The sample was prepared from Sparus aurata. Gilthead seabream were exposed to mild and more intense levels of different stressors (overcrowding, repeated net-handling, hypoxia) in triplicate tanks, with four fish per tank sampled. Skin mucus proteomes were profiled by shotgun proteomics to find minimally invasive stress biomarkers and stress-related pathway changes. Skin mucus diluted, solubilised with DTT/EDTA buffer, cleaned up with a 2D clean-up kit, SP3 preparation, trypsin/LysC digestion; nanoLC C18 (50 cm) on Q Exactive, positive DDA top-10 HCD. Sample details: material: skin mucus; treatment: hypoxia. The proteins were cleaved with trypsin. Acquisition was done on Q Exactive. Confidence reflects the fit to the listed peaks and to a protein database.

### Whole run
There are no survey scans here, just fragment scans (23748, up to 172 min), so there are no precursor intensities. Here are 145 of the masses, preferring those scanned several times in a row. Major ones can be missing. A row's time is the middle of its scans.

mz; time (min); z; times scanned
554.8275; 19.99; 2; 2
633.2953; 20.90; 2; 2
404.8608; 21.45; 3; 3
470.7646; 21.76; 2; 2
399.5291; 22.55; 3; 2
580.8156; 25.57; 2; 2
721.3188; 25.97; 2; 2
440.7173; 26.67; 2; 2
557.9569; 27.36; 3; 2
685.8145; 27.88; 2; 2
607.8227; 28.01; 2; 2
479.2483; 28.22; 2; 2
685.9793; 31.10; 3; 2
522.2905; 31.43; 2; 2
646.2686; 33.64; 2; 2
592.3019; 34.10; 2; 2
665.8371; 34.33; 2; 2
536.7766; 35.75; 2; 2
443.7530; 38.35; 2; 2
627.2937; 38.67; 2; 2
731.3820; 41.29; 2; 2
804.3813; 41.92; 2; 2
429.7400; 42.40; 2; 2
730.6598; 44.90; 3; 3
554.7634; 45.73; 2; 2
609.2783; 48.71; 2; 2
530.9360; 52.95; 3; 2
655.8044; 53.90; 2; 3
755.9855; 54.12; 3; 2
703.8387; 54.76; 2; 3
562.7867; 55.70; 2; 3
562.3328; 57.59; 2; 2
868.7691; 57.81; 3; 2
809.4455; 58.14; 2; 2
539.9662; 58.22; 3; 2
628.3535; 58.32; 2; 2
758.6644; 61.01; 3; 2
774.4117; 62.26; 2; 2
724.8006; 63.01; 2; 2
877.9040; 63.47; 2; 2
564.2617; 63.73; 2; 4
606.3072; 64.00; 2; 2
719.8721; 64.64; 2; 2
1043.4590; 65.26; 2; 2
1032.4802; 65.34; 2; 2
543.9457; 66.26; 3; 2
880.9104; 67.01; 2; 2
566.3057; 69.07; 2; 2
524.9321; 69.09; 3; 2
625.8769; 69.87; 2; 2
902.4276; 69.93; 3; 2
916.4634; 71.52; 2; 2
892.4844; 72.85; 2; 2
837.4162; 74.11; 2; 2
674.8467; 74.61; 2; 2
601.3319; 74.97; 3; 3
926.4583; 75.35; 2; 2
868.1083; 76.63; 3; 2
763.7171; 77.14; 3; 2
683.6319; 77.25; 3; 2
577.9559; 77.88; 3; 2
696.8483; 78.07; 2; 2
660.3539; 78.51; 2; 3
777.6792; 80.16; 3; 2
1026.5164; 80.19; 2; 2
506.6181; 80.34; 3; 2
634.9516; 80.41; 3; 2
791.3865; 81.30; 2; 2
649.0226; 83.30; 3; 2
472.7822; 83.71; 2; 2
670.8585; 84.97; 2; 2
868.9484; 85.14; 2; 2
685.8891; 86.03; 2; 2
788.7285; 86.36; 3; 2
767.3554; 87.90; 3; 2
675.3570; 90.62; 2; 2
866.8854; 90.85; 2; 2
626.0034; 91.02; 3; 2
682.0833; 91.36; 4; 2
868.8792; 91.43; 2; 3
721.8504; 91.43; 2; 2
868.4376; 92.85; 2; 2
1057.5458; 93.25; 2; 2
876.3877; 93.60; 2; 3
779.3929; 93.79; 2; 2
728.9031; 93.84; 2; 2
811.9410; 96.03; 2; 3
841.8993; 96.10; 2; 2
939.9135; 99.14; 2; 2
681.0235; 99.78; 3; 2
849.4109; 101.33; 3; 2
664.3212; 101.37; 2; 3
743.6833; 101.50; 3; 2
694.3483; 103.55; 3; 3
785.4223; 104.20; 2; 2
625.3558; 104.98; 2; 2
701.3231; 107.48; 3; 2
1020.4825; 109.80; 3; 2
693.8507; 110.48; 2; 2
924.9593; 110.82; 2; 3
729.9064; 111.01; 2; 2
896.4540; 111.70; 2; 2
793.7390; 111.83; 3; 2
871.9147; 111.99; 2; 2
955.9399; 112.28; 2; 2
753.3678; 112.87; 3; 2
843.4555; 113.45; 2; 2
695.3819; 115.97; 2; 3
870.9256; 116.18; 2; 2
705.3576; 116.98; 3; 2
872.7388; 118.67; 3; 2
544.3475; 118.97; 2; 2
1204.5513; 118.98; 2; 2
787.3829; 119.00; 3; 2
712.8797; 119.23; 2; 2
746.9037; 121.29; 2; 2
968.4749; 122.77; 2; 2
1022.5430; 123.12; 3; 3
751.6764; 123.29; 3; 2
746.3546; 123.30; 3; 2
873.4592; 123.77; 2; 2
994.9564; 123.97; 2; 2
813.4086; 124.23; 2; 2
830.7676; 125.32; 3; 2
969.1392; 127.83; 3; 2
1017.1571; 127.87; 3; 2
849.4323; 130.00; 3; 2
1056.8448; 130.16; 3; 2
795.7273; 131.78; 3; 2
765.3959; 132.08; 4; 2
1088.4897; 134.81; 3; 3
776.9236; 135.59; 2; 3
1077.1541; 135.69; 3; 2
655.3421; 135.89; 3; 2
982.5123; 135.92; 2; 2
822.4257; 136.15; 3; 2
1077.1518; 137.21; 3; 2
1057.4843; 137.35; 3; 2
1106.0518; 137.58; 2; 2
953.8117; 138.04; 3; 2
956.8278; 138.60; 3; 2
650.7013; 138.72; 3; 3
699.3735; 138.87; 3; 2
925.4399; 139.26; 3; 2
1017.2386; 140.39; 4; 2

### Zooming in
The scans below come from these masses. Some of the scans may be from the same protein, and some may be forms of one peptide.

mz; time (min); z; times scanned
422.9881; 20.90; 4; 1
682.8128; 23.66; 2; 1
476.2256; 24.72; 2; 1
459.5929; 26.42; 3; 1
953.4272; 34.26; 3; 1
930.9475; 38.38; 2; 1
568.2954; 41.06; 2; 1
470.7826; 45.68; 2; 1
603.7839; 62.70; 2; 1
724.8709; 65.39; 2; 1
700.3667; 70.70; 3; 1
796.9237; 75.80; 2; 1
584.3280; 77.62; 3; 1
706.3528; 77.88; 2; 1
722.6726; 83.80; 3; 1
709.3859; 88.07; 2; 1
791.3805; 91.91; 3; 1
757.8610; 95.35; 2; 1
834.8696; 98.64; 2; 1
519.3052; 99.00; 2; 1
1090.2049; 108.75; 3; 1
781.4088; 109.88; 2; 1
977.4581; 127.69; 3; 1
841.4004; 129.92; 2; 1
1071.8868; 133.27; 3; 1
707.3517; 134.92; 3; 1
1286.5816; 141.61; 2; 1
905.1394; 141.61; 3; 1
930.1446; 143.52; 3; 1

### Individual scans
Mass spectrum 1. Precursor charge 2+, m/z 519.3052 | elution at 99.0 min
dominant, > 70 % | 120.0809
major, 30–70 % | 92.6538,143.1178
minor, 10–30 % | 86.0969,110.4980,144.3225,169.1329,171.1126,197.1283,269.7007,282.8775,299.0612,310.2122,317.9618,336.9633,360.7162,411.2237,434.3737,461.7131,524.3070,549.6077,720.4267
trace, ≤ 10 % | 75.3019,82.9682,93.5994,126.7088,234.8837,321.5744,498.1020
Annotation: y3 +YTK (411.22); y4 +L (524.31); y6 +PV (720.43); y6^2 (360.72); b2 +GI (171.11); a2 (143.12); int(PV-CO) (169.13); int(PV) (197.13); int(PVL) (310.21); Imm-L/I (86.10); Imm-F (120.08)
Best match: GIFPVLYTK
Assignment confidence: confident, 98%
From: Pyruvate kinase (PKM, A0A671VT28)

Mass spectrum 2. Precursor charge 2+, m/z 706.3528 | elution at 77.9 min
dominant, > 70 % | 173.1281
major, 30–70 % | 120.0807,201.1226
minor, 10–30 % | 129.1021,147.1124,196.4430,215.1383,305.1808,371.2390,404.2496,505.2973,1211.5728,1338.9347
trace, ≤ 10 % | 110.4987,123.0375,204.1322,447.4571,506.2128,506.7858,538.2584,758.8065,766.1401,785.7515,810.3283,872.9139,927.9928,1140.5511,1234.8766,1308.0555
Annotation: y1 +K (147.11); y2 +G (204.13); y3 +T (305.18); y4 +V (404.25); y5 +T (505.30); y11 (1211.57); b2 +SL (201.12); y1-H2O (129.10); a2 (173.13); int(LT) (215.14)
Best match: SLADEDYLTVTGK
Assignment confidence: confident, 99%
From: DNA replication licensing factor MCM4 (MCM4, A0A671UPS9)

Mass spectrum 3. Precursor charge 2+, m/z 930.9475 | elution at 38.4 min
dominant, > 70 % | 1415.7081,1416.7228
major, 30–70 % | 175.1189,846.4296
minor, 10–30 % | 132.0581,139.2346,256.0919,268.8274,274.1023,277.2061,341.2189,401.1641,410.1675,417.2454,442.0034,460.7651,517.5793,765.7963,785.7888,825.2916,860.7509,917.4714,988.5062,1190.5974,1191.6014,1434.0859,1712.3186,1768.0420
Annotation: y1 +R (175.12); y8 (846.43); y9 +A (917.47); y10 +A (988.51); y12 +TT (1190.60); y15 +PGA (1415.71); b3 +DSA (274.10); b3-H2O (256.09); y12 iso1 (1191.60); y15 iso1 (1416.72)
Best match: DSAATPGATTAAPTATVSDR
Assignment confidence: fairly confident, 90%
From: Ataxin-2-like protein (LOC115571262, A0A671YLL6)

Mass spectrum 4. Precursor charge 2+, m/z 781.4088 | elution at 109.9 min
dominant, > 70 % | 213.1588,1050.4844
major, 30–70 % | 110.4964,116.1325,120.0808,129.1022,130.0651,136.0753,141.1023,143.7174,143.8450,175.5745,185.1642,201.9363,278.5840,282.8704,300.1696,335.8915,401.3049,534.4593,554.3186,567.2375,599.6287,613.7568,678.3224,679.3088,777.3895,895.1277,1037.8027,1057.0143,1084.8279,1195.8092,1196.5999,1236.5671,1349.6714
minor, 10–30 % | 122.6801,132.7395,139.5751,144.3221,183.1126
Annotation: y6 (678.32); y7 +V (777.39); y10 +GTD (1050.48); y11 +W (1236.57); b2 +LV (213.16); y1-H2O (129.10); a2 (185.16)
Best match: LVIWGTDVNVGTC[Carbamidomethyl]K
Assignment confidence: fairly confident, 90%
From: DNA replication licensing factor MCM4 (MCM4, A0A671UPS9)

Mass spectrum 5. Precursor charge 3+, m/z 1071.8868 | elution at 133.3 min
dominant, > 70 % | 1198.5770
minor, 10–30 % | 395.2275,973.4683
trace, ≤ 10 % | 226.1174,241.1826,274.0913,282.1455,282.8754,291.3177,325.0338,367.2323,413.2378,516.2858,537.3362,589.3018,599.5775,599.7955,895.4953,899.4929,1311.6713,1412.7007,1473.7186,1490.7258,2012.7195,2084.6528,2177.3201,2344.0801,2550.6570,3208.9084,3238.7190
Annotation: y7 (589.30); y11 (973.47); y13 +PQ (1198.58); y13^2 (599.80); y14 +I (1311.67); y15 +T (1412.70); b9 (899.49); b14 (1490.73); b4-H2O (367.23); b6-H2O (537.34); b14-NH3 (1473.72); int(PQ) (226.12); int(PTLT) (413.24)
Best match: VLATAVNTEFSDLEPTLTIPQPTGEGGAAASR
Assignment confidence: tentative, 60%
Other candidates: anything else - tentative, 40%
From: Poly [ADP-ribose] polymerase (LOC115581324, A0A671UDR1), if the peptide is right

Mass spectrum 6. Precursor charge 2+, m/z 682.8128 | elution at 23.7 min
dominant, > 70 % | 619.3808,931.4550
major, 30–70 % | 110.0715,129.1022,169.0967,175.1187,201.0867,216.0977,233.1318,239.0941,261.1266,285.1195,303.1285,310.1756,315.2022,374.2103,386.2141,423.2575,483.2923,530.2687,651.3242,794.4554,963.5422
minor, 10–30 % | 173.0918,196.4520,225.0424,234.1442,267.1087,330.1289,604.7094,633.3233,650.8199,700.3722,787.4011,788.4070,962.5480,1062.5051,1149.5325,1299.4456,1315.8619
Annotation: y1 +R (175.12); y3 +PN (386.21); y5 +GS (530.27); y7 +GL (700.37); y8 +S (787.40); y10 +GS (931.46); y11 +M (1062.51); y12 +S (1149.53); b2 +TN (216.10); b3 +S (303.13); b3-H2O (285.12)
Best match: TNSMGSSGLGSPNR
Assignment confidence: confident, 99%
From: CCR4-NOT transcription complex subunit 2 (CNOT2, A0A671TVI7)

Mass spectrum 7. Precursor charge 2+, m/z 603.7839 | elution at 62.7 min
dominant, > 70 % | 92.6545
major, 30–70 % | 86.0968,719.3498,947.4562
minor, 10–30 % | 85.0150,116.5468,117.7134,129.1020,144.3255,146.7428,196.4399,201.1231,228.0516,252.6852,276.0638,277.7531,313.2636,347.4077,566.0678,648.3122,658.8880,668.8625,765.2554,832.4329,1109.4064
Annotation: y5 (648.31); y6 +A (719.35); y7 +I (832.43); y8 +D (947.46); Imm-L/I (86.10)
Best match: VC[Carbamidomethyl]DIAAELC[Carbamidomethyl]R
Assignment confidence: fairly confident, 90%
From: Karyopherin (importin) beta 3 (IPO5, A0A671UIE3)

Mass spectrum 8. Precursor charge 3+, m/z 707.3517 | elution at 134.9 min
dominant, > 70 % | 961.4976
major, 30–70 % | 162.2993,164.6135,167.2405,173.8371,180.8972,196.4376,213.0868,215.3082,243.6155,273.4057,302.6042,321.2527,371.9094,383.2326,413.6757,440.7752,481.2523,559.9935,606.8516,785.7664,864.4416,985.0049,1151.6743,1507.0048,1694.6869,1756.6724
Annotation: no assignments
Best match: unassigned

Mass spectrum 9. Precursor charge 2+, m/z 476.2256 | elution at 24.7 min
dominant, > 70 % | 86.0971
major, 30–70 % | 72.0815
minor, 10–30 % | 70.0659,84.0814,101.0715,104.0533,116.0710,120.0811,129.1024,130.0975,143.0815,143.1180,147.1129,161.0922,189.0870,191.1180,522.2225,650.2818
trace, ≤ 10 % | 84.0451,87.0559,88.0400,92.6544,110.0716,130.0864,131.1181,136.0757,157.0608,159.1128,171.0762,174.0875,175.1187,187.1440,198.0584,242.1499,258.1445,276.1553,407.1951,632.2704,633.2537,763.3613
Annotation: y1 +K (147.11); y2 +E (276.16); y3 +M (407.20); y4 +D (522.22); y5 +Q (650.28); y6 +I (763.36); b2 +ST (189.09); y1-H2O (129.10); y1-NH3 (130.09); y2-H2O (258.14); y5-H2O (632.27); y5-NH3 (633.25); b2-H2O (171.08); a2 (161.09); int(IQ) (242.15); Imm-E-H2O (84.05); Imm-K-NH3 (84.08); Imm-L/I (86.10); Imm-D (88.04); Imm-Q (101.07); Imm-M (104.05)
Best match: STIQDMEK
Assignment confidence: confident, 99%
From: Microtubule-associated protein RP/EB family member 1 (MAPRE1, A0A671Z0T7)

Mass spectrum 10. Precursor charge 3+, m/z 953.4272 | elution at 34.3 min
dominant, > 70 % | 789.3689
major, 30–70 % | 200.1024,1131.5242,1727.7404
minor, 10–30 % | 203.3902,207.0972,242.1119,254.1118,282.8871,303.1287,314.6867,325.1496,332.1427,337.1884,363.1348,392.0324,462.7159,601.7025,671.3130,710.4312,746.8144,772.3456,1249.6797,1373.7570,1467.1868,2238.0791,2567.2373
Annotation: y2 +ST (207.10); y8 (789.37); y12 (1131.52); b2 +AQ (200.10); b18 (1727.74); y3-H2O (303.13); y8-NH3 (772.35); int(PGS) (242.11)
Best match: AQTSPASHEGSVSDSSAQPSSAPGSINNST
Assignment confidence: tentative, 60%
Other candidates: anything else - tentative, 40%
From: [tau protein] kinase (GSK3A, A0A671W930), if the peptide is right

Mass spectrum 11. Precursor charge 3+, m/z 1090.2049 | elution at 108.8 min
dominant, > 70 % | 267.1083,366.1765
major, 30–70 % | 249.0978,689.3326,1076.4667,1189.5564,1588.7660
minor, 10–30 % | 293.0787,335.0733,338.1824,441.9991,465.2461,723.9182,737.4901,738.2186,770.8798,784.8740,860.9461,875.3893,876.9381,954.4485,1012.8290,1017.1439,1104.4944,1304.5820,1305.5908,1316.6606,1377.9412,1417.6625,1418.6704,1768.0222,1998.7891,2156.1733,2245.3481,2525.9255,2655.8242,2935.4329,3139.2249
Annotation: y8 (689.33); y10 +AD (875.39); y12 +NS (1076.47); y13 +L (1189.56); y14 +D (1304.58); y15 +L (1417.66); b2 +[Acetyl]-SH (267.11); b3 +V (366.18); b4 +V (465.25); b14^2 (784.87); b16^2 +LA (876.94); b2-H2O (249.10); a3 (338.18); y14 iso1 (1305.59); y15 iso1 (1418.67)
Best match: [Acetyl]-SHVVVDNPHGLDQQLAVLDLNSADGQGGGTGR
Assignment confidence: fairly confident, 90%
From: RNA helicase (LOC115587515, A0A671TVN7)

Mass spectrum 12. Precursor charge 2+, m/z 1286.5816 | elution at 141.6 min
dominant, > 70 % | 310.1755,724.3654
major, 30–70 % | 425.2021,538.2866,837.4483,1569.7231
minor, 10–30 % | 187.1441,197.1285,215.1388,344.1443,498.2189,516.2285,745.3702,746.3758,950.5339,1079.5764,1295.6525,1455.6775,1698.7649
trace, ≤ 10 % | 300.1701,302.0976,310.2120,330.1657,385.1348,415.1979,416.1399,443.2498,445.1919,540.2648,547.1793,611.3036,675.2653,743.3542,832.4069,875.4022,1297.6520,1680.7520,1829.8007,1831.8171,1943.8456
Annotation: y2 +YK (310.18); y3 +D (425.20); y4 +L (538.29); y5 +W (724.37); y6 +L (837.45); y7 +L (950.53); y8 +E (1079.58); y10 +SE (1295.65); y11 +C[Carbamidomethyl] (1455.68); y12 +N (1569.72); y13 +E (1698.76); y14 +M (1829.80); y15 +N (1943.85); b2 +IT (215.14); b4 +LD (443.25); b7 +DAN (743.35); y13-H2O (1680.75); b2-H2O (197.13); b3-H2O (310.21); b5-H2O (540.26); b6-H2O (611.30); a2 (187.14); int(LW) (300.17); int(DDA) (302.10); int(TLD) (330.17); int(LDD) (344.14); int(WLD) (415.20); int(DDAN) (416.14); int(TLDD) (445.19)
Best match: ITLDDANMENC[Carbamidomethyl]SEELLWLDYK
Assignment confidence: confident, 99%
From: Pyruvate kinase (PKM, A0A671VT28)

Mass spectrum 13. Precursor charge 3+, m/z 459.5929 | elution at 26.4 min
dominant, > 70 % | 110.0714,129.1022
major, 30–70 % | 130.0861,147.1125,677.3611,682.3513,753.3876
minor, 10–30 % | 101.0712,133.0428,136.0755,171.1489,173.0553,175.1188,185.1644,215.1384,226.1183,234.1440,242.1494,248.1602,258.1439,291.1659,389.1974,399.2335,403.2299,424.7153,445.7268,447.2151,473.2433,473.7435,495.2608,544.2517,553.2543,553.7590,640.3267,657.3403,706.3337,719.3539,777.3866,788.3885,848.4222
Annotation: y1 +K (147.11); b3 +RIE (399.23); b6 +PAD (682.35); b7 +A (753.39); b8^2 +H (445.73); b9^2 +V (495.26); y1-H2O (129.10); y1-NH3 (130.09); y2-NH3 (258.14); Imm-Q (101.07); Imm-H (110.07)
Best match: RIEPADAHVLQK
Assignment confidence: confident, 99%
From: N-alpha-acetyltransferase 50 (NAA50, A0A671W5F2)

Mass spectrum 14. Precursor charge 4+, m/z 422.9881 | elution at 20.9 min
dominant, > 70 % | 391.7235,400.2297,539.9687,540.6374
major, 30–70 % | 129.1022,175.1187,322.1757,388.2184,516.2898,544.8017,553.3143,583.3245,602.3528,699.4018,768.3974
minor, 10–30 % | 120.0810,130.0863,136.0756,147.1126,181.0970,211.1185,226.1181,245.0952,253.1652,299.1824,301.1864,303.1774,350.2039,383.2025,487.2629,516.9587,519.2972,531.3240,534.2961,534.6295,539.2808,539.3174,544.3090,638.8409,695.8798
Annotation: y1 +R (175.12); y2 +Q (303.18); y3 +P (400.23); y4 +S (487.26); y7 +PSP (768.40); y9^2 +LR (519.30); y11^2 +GA (583.32); y13^2 +PQ (695.88); y14^3 +R (516.29); y15^3 +A (539.97); b3 +AAR (299.18); b11^2 (553.31); y3-NH3 (383.20); y12-NH3^2 (638.84); b11-H2O^2 (544.31); b11-NH3^2 (544.80); int(PQ) (226.12)
Best match: AARPQGALRPSPSPQR
Assignment confidence: confident, 99%
From: non-specific serine/threonine protein kinase (zmp:0000000881, A0A671Y3S1)

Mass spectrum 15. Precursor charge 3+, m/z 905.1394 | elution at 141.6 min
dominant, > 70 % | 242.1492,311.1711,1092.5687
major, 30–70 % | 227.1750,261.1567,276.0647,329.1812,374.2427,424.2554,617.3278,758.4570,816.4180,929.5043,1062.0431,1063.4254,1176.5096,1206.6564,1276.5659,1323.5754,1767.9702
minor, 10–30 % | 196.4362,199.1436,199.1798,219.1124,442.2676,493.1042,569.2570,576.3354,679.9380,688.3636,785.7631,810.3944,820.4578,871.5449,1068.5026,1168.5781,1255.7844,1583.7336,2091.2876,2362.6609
Annotation: y2 +NK (261.16); y3 +I (374.24); y5 +NE (617.33); y6 +A (688.36); y7 +Q (816.42); y8 +L (929.50); y9 +Y (1092.57); b2 +LQ (242.15); b3 +S (329.18); b4 +I (442.27); b3-H2O (311.17); b4-H2O (424.26); int(PEVNE) (569.26)
Best match: LQSIPEVNEQLEQLYLQANEINK
Assignment confidence: fairly confident, 90%
From: Lumican (LUM, A0A671VMD3)

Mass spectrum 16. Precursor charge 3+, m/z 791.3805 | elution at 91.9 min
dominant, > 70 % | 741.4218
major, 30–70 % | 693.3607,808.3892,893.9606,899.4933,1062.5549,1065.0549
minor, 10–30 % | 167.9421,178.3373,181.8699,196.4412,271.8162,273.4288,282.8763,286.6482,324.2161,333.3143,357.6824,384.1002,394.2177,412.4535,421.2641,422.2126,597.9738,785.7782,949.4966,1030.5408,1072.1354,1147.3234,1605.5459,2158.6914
Annotation: y6 (741.42); y8 +SA (899.49); y9 +Y (1062.55); b4 (422.21); b7 +SAI (693.36); b8 +D (808.39); a4 (394.22)
Best match: HGLNSAIDMGNEAYSAPEVLQR
Assignment confidence: fairly confident, 90%
From: non-specific serine/threonine protein kinase (zmp:0000000881, A0A671Y3S1)

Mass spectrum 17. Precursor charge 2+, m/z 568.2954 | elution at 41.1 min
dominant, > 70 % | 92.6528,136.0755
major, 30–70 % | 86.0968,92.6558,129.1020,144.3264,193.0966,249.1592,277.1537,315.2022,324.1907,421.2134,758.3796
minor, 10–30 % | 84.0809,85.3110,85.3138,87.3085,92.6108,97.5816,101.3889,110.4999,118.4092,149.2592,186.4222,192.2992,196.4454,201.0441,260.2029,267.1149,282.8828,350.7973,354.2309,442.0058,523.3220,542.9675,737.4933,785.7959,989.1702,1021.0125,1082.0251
Annotation: y3 +PAK (315.20); y7 (758.38); b2 +LY (277.15); y1-H2O (129.10); y8-H2O^2 (421.21); a2 (249.16); Imm-K-NH3 (84.08); Imm-L/I (86.10); Imm-Y (136.08)
Best match: LYTPSVC[Carbamidomethyl]PAK
Assignment confidence: fairly confident, 90%
From: non-specific serine/threonine protein kinase (zmp:0000000881, A0A671Y3S1)

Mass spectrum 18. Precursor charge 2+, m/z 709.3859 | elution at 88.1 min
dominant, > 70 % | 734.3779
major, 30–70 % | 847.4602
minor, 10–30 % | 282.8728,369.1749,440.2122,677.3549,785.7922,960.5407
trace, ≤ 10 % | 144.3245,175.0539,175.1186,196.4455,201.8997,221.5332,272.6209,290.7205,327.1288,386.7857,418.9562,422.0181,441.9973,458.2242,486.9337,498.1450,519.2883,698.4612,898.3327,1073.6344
Annotation: y1 +R (175.12); y5 (519.29); y7 +AS (677.35); y8 +G (734.38); y9 +L (847.46); y10 +L (960.54); y11 +L (1073.63); b5 (458.22); b4-H2O (327.13); b5-H2O (440.21)
Best match: ADGTLLLGASSLSGR
Assignment confidence: confident, 99%
From: Methylosome protein WDR77 (wdr77, A0A671TSP8)

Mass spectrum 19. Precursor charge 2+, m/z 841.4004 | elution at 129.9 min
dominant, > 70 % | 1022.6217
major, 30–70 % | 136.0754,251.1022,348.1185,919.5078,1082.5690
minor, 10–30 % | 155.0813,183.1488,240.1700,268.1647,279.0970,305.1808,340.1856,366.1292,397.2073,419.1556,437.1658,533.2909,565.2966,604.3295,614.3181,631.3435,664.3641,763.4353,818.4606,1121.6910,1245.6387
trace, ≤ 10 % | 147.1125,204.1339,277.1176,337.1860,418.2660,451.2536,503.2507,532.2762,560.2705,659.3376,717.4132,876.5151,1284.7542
Annotation: y1 +K (147.11); y2 +G (204.13); y3 +T (305.18); y4 +I (418.27); y5 +D (533.29); y6 +A (604.33); y7 +I (717.41); y8 +T (818.46); y9 +T (919.51); y10 +Y (1082.57); y11 +Y (1245.64); b2 +DY (279.10); b3 +S (366.13); b4 +A (437.17); y9-H2O^2 (451.25); y11-H2O^2 (614.32); b3-H2O (348.12); b4-H2O (419.16); a2 (251.10); Imm-Y (136.08)
Best match: DYSAYYTTIADITGK
Assignment confidence: leaning, 75%
Other candidates: anything else - doubtful, 25%

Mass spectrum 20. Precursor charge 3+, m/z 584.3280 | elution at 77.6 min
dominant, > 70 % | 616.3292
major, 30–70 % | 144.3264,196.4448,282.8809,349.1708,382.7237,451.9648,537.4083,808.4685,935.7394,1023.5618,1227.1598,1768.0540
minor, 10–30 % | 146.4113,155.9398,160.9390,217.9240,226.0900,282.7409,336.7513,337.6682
Annotation: y3 +SDK (349.17); y6 +PAV (616.33); b9 (808.47)
Best match: KGVNLPGAAVDLPAVSDK
Assignment confidence: tentative, 60%
Other candidates: anything else - tentative, 40%
From: Pyruvate kinase (PKM, A0A671VT28), if the peptide is right

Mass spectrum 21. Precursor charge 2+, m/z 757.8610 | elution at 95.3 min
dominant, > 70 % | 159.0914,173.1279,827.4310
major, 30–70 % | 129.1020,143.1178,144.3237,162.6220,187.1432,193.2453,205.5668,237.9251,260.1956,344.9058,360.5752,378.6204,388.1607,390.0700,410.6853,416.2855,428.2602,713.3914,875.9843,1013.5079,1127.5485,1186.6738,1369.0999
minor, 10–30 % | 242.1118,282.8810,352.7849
Annotation: y4 (428.26); y7 +AVD (713.39); y8 +N (827.43); y9 +W (1013.51); y10 +N (1127.55); b3 +NSW (388.16); Imm-W (159.09)
Best match: NSWNWNAVDVGPR
Assignment confidence: fairly confident, 90%
From: Alpha-L-fucosidase (FUCA2, A0A671WFC5)

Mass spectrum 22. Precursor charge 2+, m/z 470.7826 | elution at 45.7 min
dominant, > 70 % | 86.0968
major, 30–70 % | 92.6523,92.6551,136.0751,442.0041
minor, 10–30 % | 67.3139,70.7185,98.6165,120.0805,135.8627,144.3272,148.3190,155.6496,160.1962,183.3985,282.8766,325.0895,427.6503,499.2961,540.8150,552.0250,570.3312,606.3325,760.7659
Annotation: y4 (499.30); b5 (570.33); Imm-L/I (86.10)
Best match: KAIEQPVR
Assignment confidence: fairly confident, 90%
From: a variant or close relative of Transmembrane 9 superfamily member (tm9sf5, A0A671UV79)

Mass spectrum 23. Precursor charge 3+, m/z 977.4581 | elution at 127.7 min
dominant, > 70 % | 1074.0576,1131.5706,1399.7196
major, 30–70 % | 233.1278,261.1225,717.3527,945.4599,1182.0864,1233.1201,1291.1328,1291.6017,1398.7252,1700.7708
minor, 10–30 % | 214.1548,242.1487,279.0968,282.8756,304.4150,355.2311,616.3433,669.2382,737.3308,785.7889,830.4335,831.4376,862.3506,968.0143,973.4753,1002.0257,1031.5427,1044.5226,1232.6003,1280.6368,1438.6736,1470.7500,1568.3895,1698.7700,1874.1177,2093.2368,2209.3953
Annotation: y6 (717.35); y7 +L (830.43); y8 +D (945.46); y9 +V (1044.52); y10 +S (1131.57); y11 +C[Carbamidomethyl] (1291.60); y12 +F (1438.67); y14 +PY (1698.77); b5 (616.34); b8 +NDQ (973.48); y7 iso1 (831.44)
Best match: LFQNINDQMQPYFC[Carbamidomethyl]SVDLNNNEVK
Assignment confidence: fairly confident, 90%
From: Poly [ADP-ribose] polymerase (LOC115581324, A0A671UDR1)

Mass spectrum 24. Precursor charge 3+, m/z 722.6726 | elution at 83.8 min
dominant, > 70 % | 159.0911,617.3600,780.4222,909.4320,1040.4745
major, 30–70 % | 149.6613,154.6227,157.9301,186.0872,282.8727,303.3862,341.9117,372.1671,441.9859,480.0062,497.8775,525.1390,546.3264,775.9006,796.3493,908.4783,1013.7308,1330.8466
Annotation: y6 (546.33); y7 +A (617.36); y8 +Y (780.42); y9 +Q (908.48); b2 +NA (186.09); b3 +W (372.17); Imm-W (159.09)
Best match: NAWADNANAC[Carbamidomethyl]AVQYAGTGALK
Assignment confidence: fairly confident, 90%
From: SAC1 like phosphatidylinositide phosphatase a (SACM1L, A0A671VH13)

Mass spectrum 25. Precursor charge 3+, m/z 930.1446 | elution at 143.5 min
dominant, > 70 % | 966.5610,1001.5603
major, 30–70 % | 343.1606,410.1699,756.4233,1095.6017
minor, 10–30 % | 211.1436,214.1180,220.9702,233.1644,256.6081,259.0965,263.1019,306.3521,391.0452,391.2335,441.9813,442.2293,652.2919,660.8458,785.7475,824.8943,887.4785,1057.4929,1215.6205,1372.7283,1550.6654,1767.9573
Annotation: y9 (1001.56); y12 +EEL (1372.73); b2 +NV (214.12); b3 +E (343.16); b4 +V (442.23); y8-NH3 (887.48)
Best match: NVEVLNMFNNQIEELPTQLSSLQK
Assignment confidence: tentative, 60%
Other candidates: anything else - tentative, 40%
From: Ras suppressor protein 1 (RSU1, A0A671X8S8), if the peptide is right

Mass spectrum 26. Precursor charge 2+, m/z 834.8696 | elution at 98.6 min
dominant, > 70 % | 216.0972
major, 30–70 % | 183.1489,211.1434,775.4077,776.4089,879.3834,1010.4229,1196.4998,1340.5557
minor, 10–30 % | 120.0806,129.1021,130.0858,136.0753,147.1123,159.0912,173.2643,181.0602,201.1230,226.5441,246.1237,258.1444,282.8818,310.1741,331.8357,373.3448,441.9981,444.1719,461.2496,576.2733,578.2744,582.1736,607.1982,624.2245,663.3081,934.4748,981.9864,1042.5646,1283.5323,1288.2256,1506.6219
Annotation: y1 +K (147.11); y3 +WQ (461.25); y4 +D (576.27); y5 +S (663.31); y7 +SE (879.38); y8 +M (1010.42); y9 +W (1196.50); y10 +S (1283.53); y11 +G (1340.56); b2 +SQ (216.10); y1-H2O (129.10); y1-NH3 (130.09); y2-NH3 (258.14); Imm-W (159.09)
Best match: SQLGSWMSESDWQK
Assignment confidence: confident, 99%
From: phosphoenolpyruvate carboxykinase (GTP) (LOC115570473, A0A671VLK4)

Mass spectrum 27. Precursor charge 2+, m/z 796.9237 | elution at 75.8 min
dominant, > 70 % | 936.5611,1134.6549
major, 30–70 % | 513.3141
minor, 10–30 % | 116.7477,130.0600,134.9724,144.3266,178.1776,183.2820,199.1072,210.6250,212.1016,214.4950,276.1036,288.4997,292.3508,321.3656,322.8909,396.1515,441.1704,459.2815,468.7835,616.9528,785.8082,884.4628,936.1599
Annotation: y5 (513.31); y9 (936.56); y9^2 (468.78); y11 +PT (1134.65); b5-H2O (441.17); int(PT) (199.11); int(NP) (212.10)
Best match: EGTGNPTPVLNPLAGR
Assignment confidence: tentative, 60%
Other candidates: anything else - tentative, 40%
From: CCR4-NOT transcription complex subunit 2 (CNOT2, A0A671TVI7), if the peptide is right

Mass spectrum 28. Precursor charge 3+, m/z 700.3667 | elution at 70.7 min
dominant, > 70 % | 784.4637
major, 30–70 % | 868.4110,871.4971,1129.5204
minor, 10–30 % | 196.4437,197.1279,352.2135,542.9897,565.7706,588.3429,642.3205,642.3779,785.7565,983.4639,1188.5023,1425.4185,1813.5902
Annotation: y5 (588.34); y7 +PV (784.46); y8 +S (871.50); b5 (642.32); b7 +PE (868.41); b9 +FN (1129.52); int(PV) (197.13)
Best match: VQREEPEFNVSPVVQSVR
Assignment confidence: fairly confident, 90%
From: Poly [ADP-ribose] polymerase (LOC115581324, A0A671UDR1)

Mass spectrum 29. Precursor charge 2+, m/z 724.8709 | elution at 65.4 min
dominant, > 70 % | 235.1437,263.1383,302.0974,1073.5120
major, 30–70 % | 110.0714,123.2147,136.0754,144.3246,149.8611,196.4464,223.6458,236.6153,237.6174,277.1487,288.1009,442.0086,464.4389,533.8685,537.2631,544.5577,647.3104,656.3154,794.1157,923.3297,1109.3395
Annotation: y6 (647.31); y10 (1073.51); y10^2 (537.26); b2 +YV (263.14); a2 (235.14); Imm-Y (136.08)
Best match: YVLPTVEGTDQAR
Assignment confidence: fairly confident, 90%
From: NBAS subunit of NRZ tethering complex (NBAS, A0A671WDC9)

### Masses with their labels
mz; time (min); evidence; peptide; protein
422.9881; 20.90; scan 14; AARPQGALRPSPSPQR; non-specific serine/threonine protein kinase (A0A671Y3S1)
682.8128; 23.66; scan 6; TNSMGSSGLGSPNR; CNOT2
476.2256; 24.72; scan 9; STIQDMEK; MAPRE1
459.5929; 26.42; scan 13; RIEPADAHVLQK; NAA50
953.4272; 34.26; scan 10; AQTSPASHEGSVSDSSAQPSSAPGSINNST (uncertain); GSK3A, if the peptide is right
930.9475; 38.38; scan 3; DSAATPGATTAAPTATVSDR; Ataxin-2-like protein (A0A671YLL6)
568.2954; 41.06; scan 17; LYTPSVC[Carbamidomethyl]PAK; non-specific serine/threonine protein kinase (A0A671Y3S1)
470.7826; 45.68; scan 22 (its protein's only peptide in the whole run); KAIEQPVR; a variant or close relative of tm9sf5 (rests on one peptide)
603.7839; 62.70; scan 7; VC[Carbamidomethyl]DIAAELC[Carbamidomethyl]R; IPO5
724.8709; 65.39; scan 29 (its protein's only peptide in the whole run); YVLPTVEGTDQAR; NBAS (rests on one peptide)
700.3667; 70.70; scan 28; VQREEPEFNVSPVVQSVR; Poly [ADP-ribose] polymerase (A0A671UDR1)
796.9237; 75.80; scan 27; EGTGNPTPVLNPLAGR (uncertain); CNOT2, if the peptide is right
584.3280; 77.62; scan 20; KGVNLPGAAVDLPAVSDK (uncertain); PKM, if the peptide is right
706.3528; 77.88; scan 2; SLADEDYLTVTGK; MCM4
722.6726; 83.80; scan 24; NAWADNANAC[Carbamidomethyl]AVQYAGTGALK; SACM1L
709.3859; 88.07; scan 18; ADGTLLLGASSLSGR; wdr77
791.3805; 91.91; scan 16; HGLNSAIDMGNEAYSAPEVLQR; non-specific serine/threonine protein kinase (A0A671Y3S1)
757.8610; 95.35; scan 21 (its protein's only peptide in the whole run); NSWNWNAVDVGPR; FUCA2 (rests on one peptide)
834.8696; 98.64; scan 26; SQLGSWMSESDWQK; phosphoenolpyruvate carboxykinase (GTP) (A0A671VLK4)
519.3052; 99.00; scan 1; GIFPVLYTK; PKM
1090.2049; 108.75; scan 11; [Acetyl]-SHVVVDNPHGLDQQLAVLDLNSADGQGGGTGR; RNA helicase (A0A671TVN7)
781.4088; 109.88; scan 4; LVIWGTDVNVGTC[Carbamidomethyl]K; MCM4
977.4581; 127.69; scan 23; LFQNINDQMQPYFC[Carbamidomethyl]SVDLNNNEVK; Poly [ADP-ribose] polymerase (A0A671UDR1)
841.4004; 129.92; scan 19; DYSAYYTTIADITGK (uncertain); -
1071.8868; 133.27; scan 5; VLATAVNTEFSDLEPTLTIPQPTGEGGAAASR (uncertain); Poly [ADP-ribose] polymerase (A0A671UDR1), if the peptide is right
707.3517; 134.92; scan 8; unassigned; -
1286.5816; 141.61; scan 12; ITLDDANMENC[Carbamidomethyl]SEELLWLDYK; PKM
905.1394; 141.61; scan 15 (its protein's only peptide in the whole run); LQSIPEVNEQLEQLYLQANEINK; LUM (rests on one peptide)
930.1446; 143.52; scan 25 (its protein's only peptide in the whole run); NVEVLNMFNNQIEELPTQLSSLQK (uncertain); RSU1, if the peptide is right (rests on one peptide)

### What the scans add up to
- Scans 1 and 12: 2 peptides of Pyruvate kinase (PKM, A0A671VT28). These scans cover residues 164-184 and 490-498 of its 553 residues. Scan 20 may belong here too.
- Scans 2 and 4: 2 peptides of DNA replication licensing factor MCM4 (MCM4, A0A671UPS9). These scans cover residues 145-158 and 841-853 of its 859 residues.
- Scans 14, 16 and 17: 3 peptides of non-specific serine/threonine protein kinase (zmp:0000000881, A0A671Y3S1). These scans cover residues 152-173, 199-208 and 396-411 of its 494 residues.
- Scans 23 and 28: 2 peptides of Poly [ADP-ribose] polymerase (LOC115581324, A0A671UDR1). These scans cover residues 312-335 and 1219-1236 of its 1853 residues. Scan 5 may belong here too.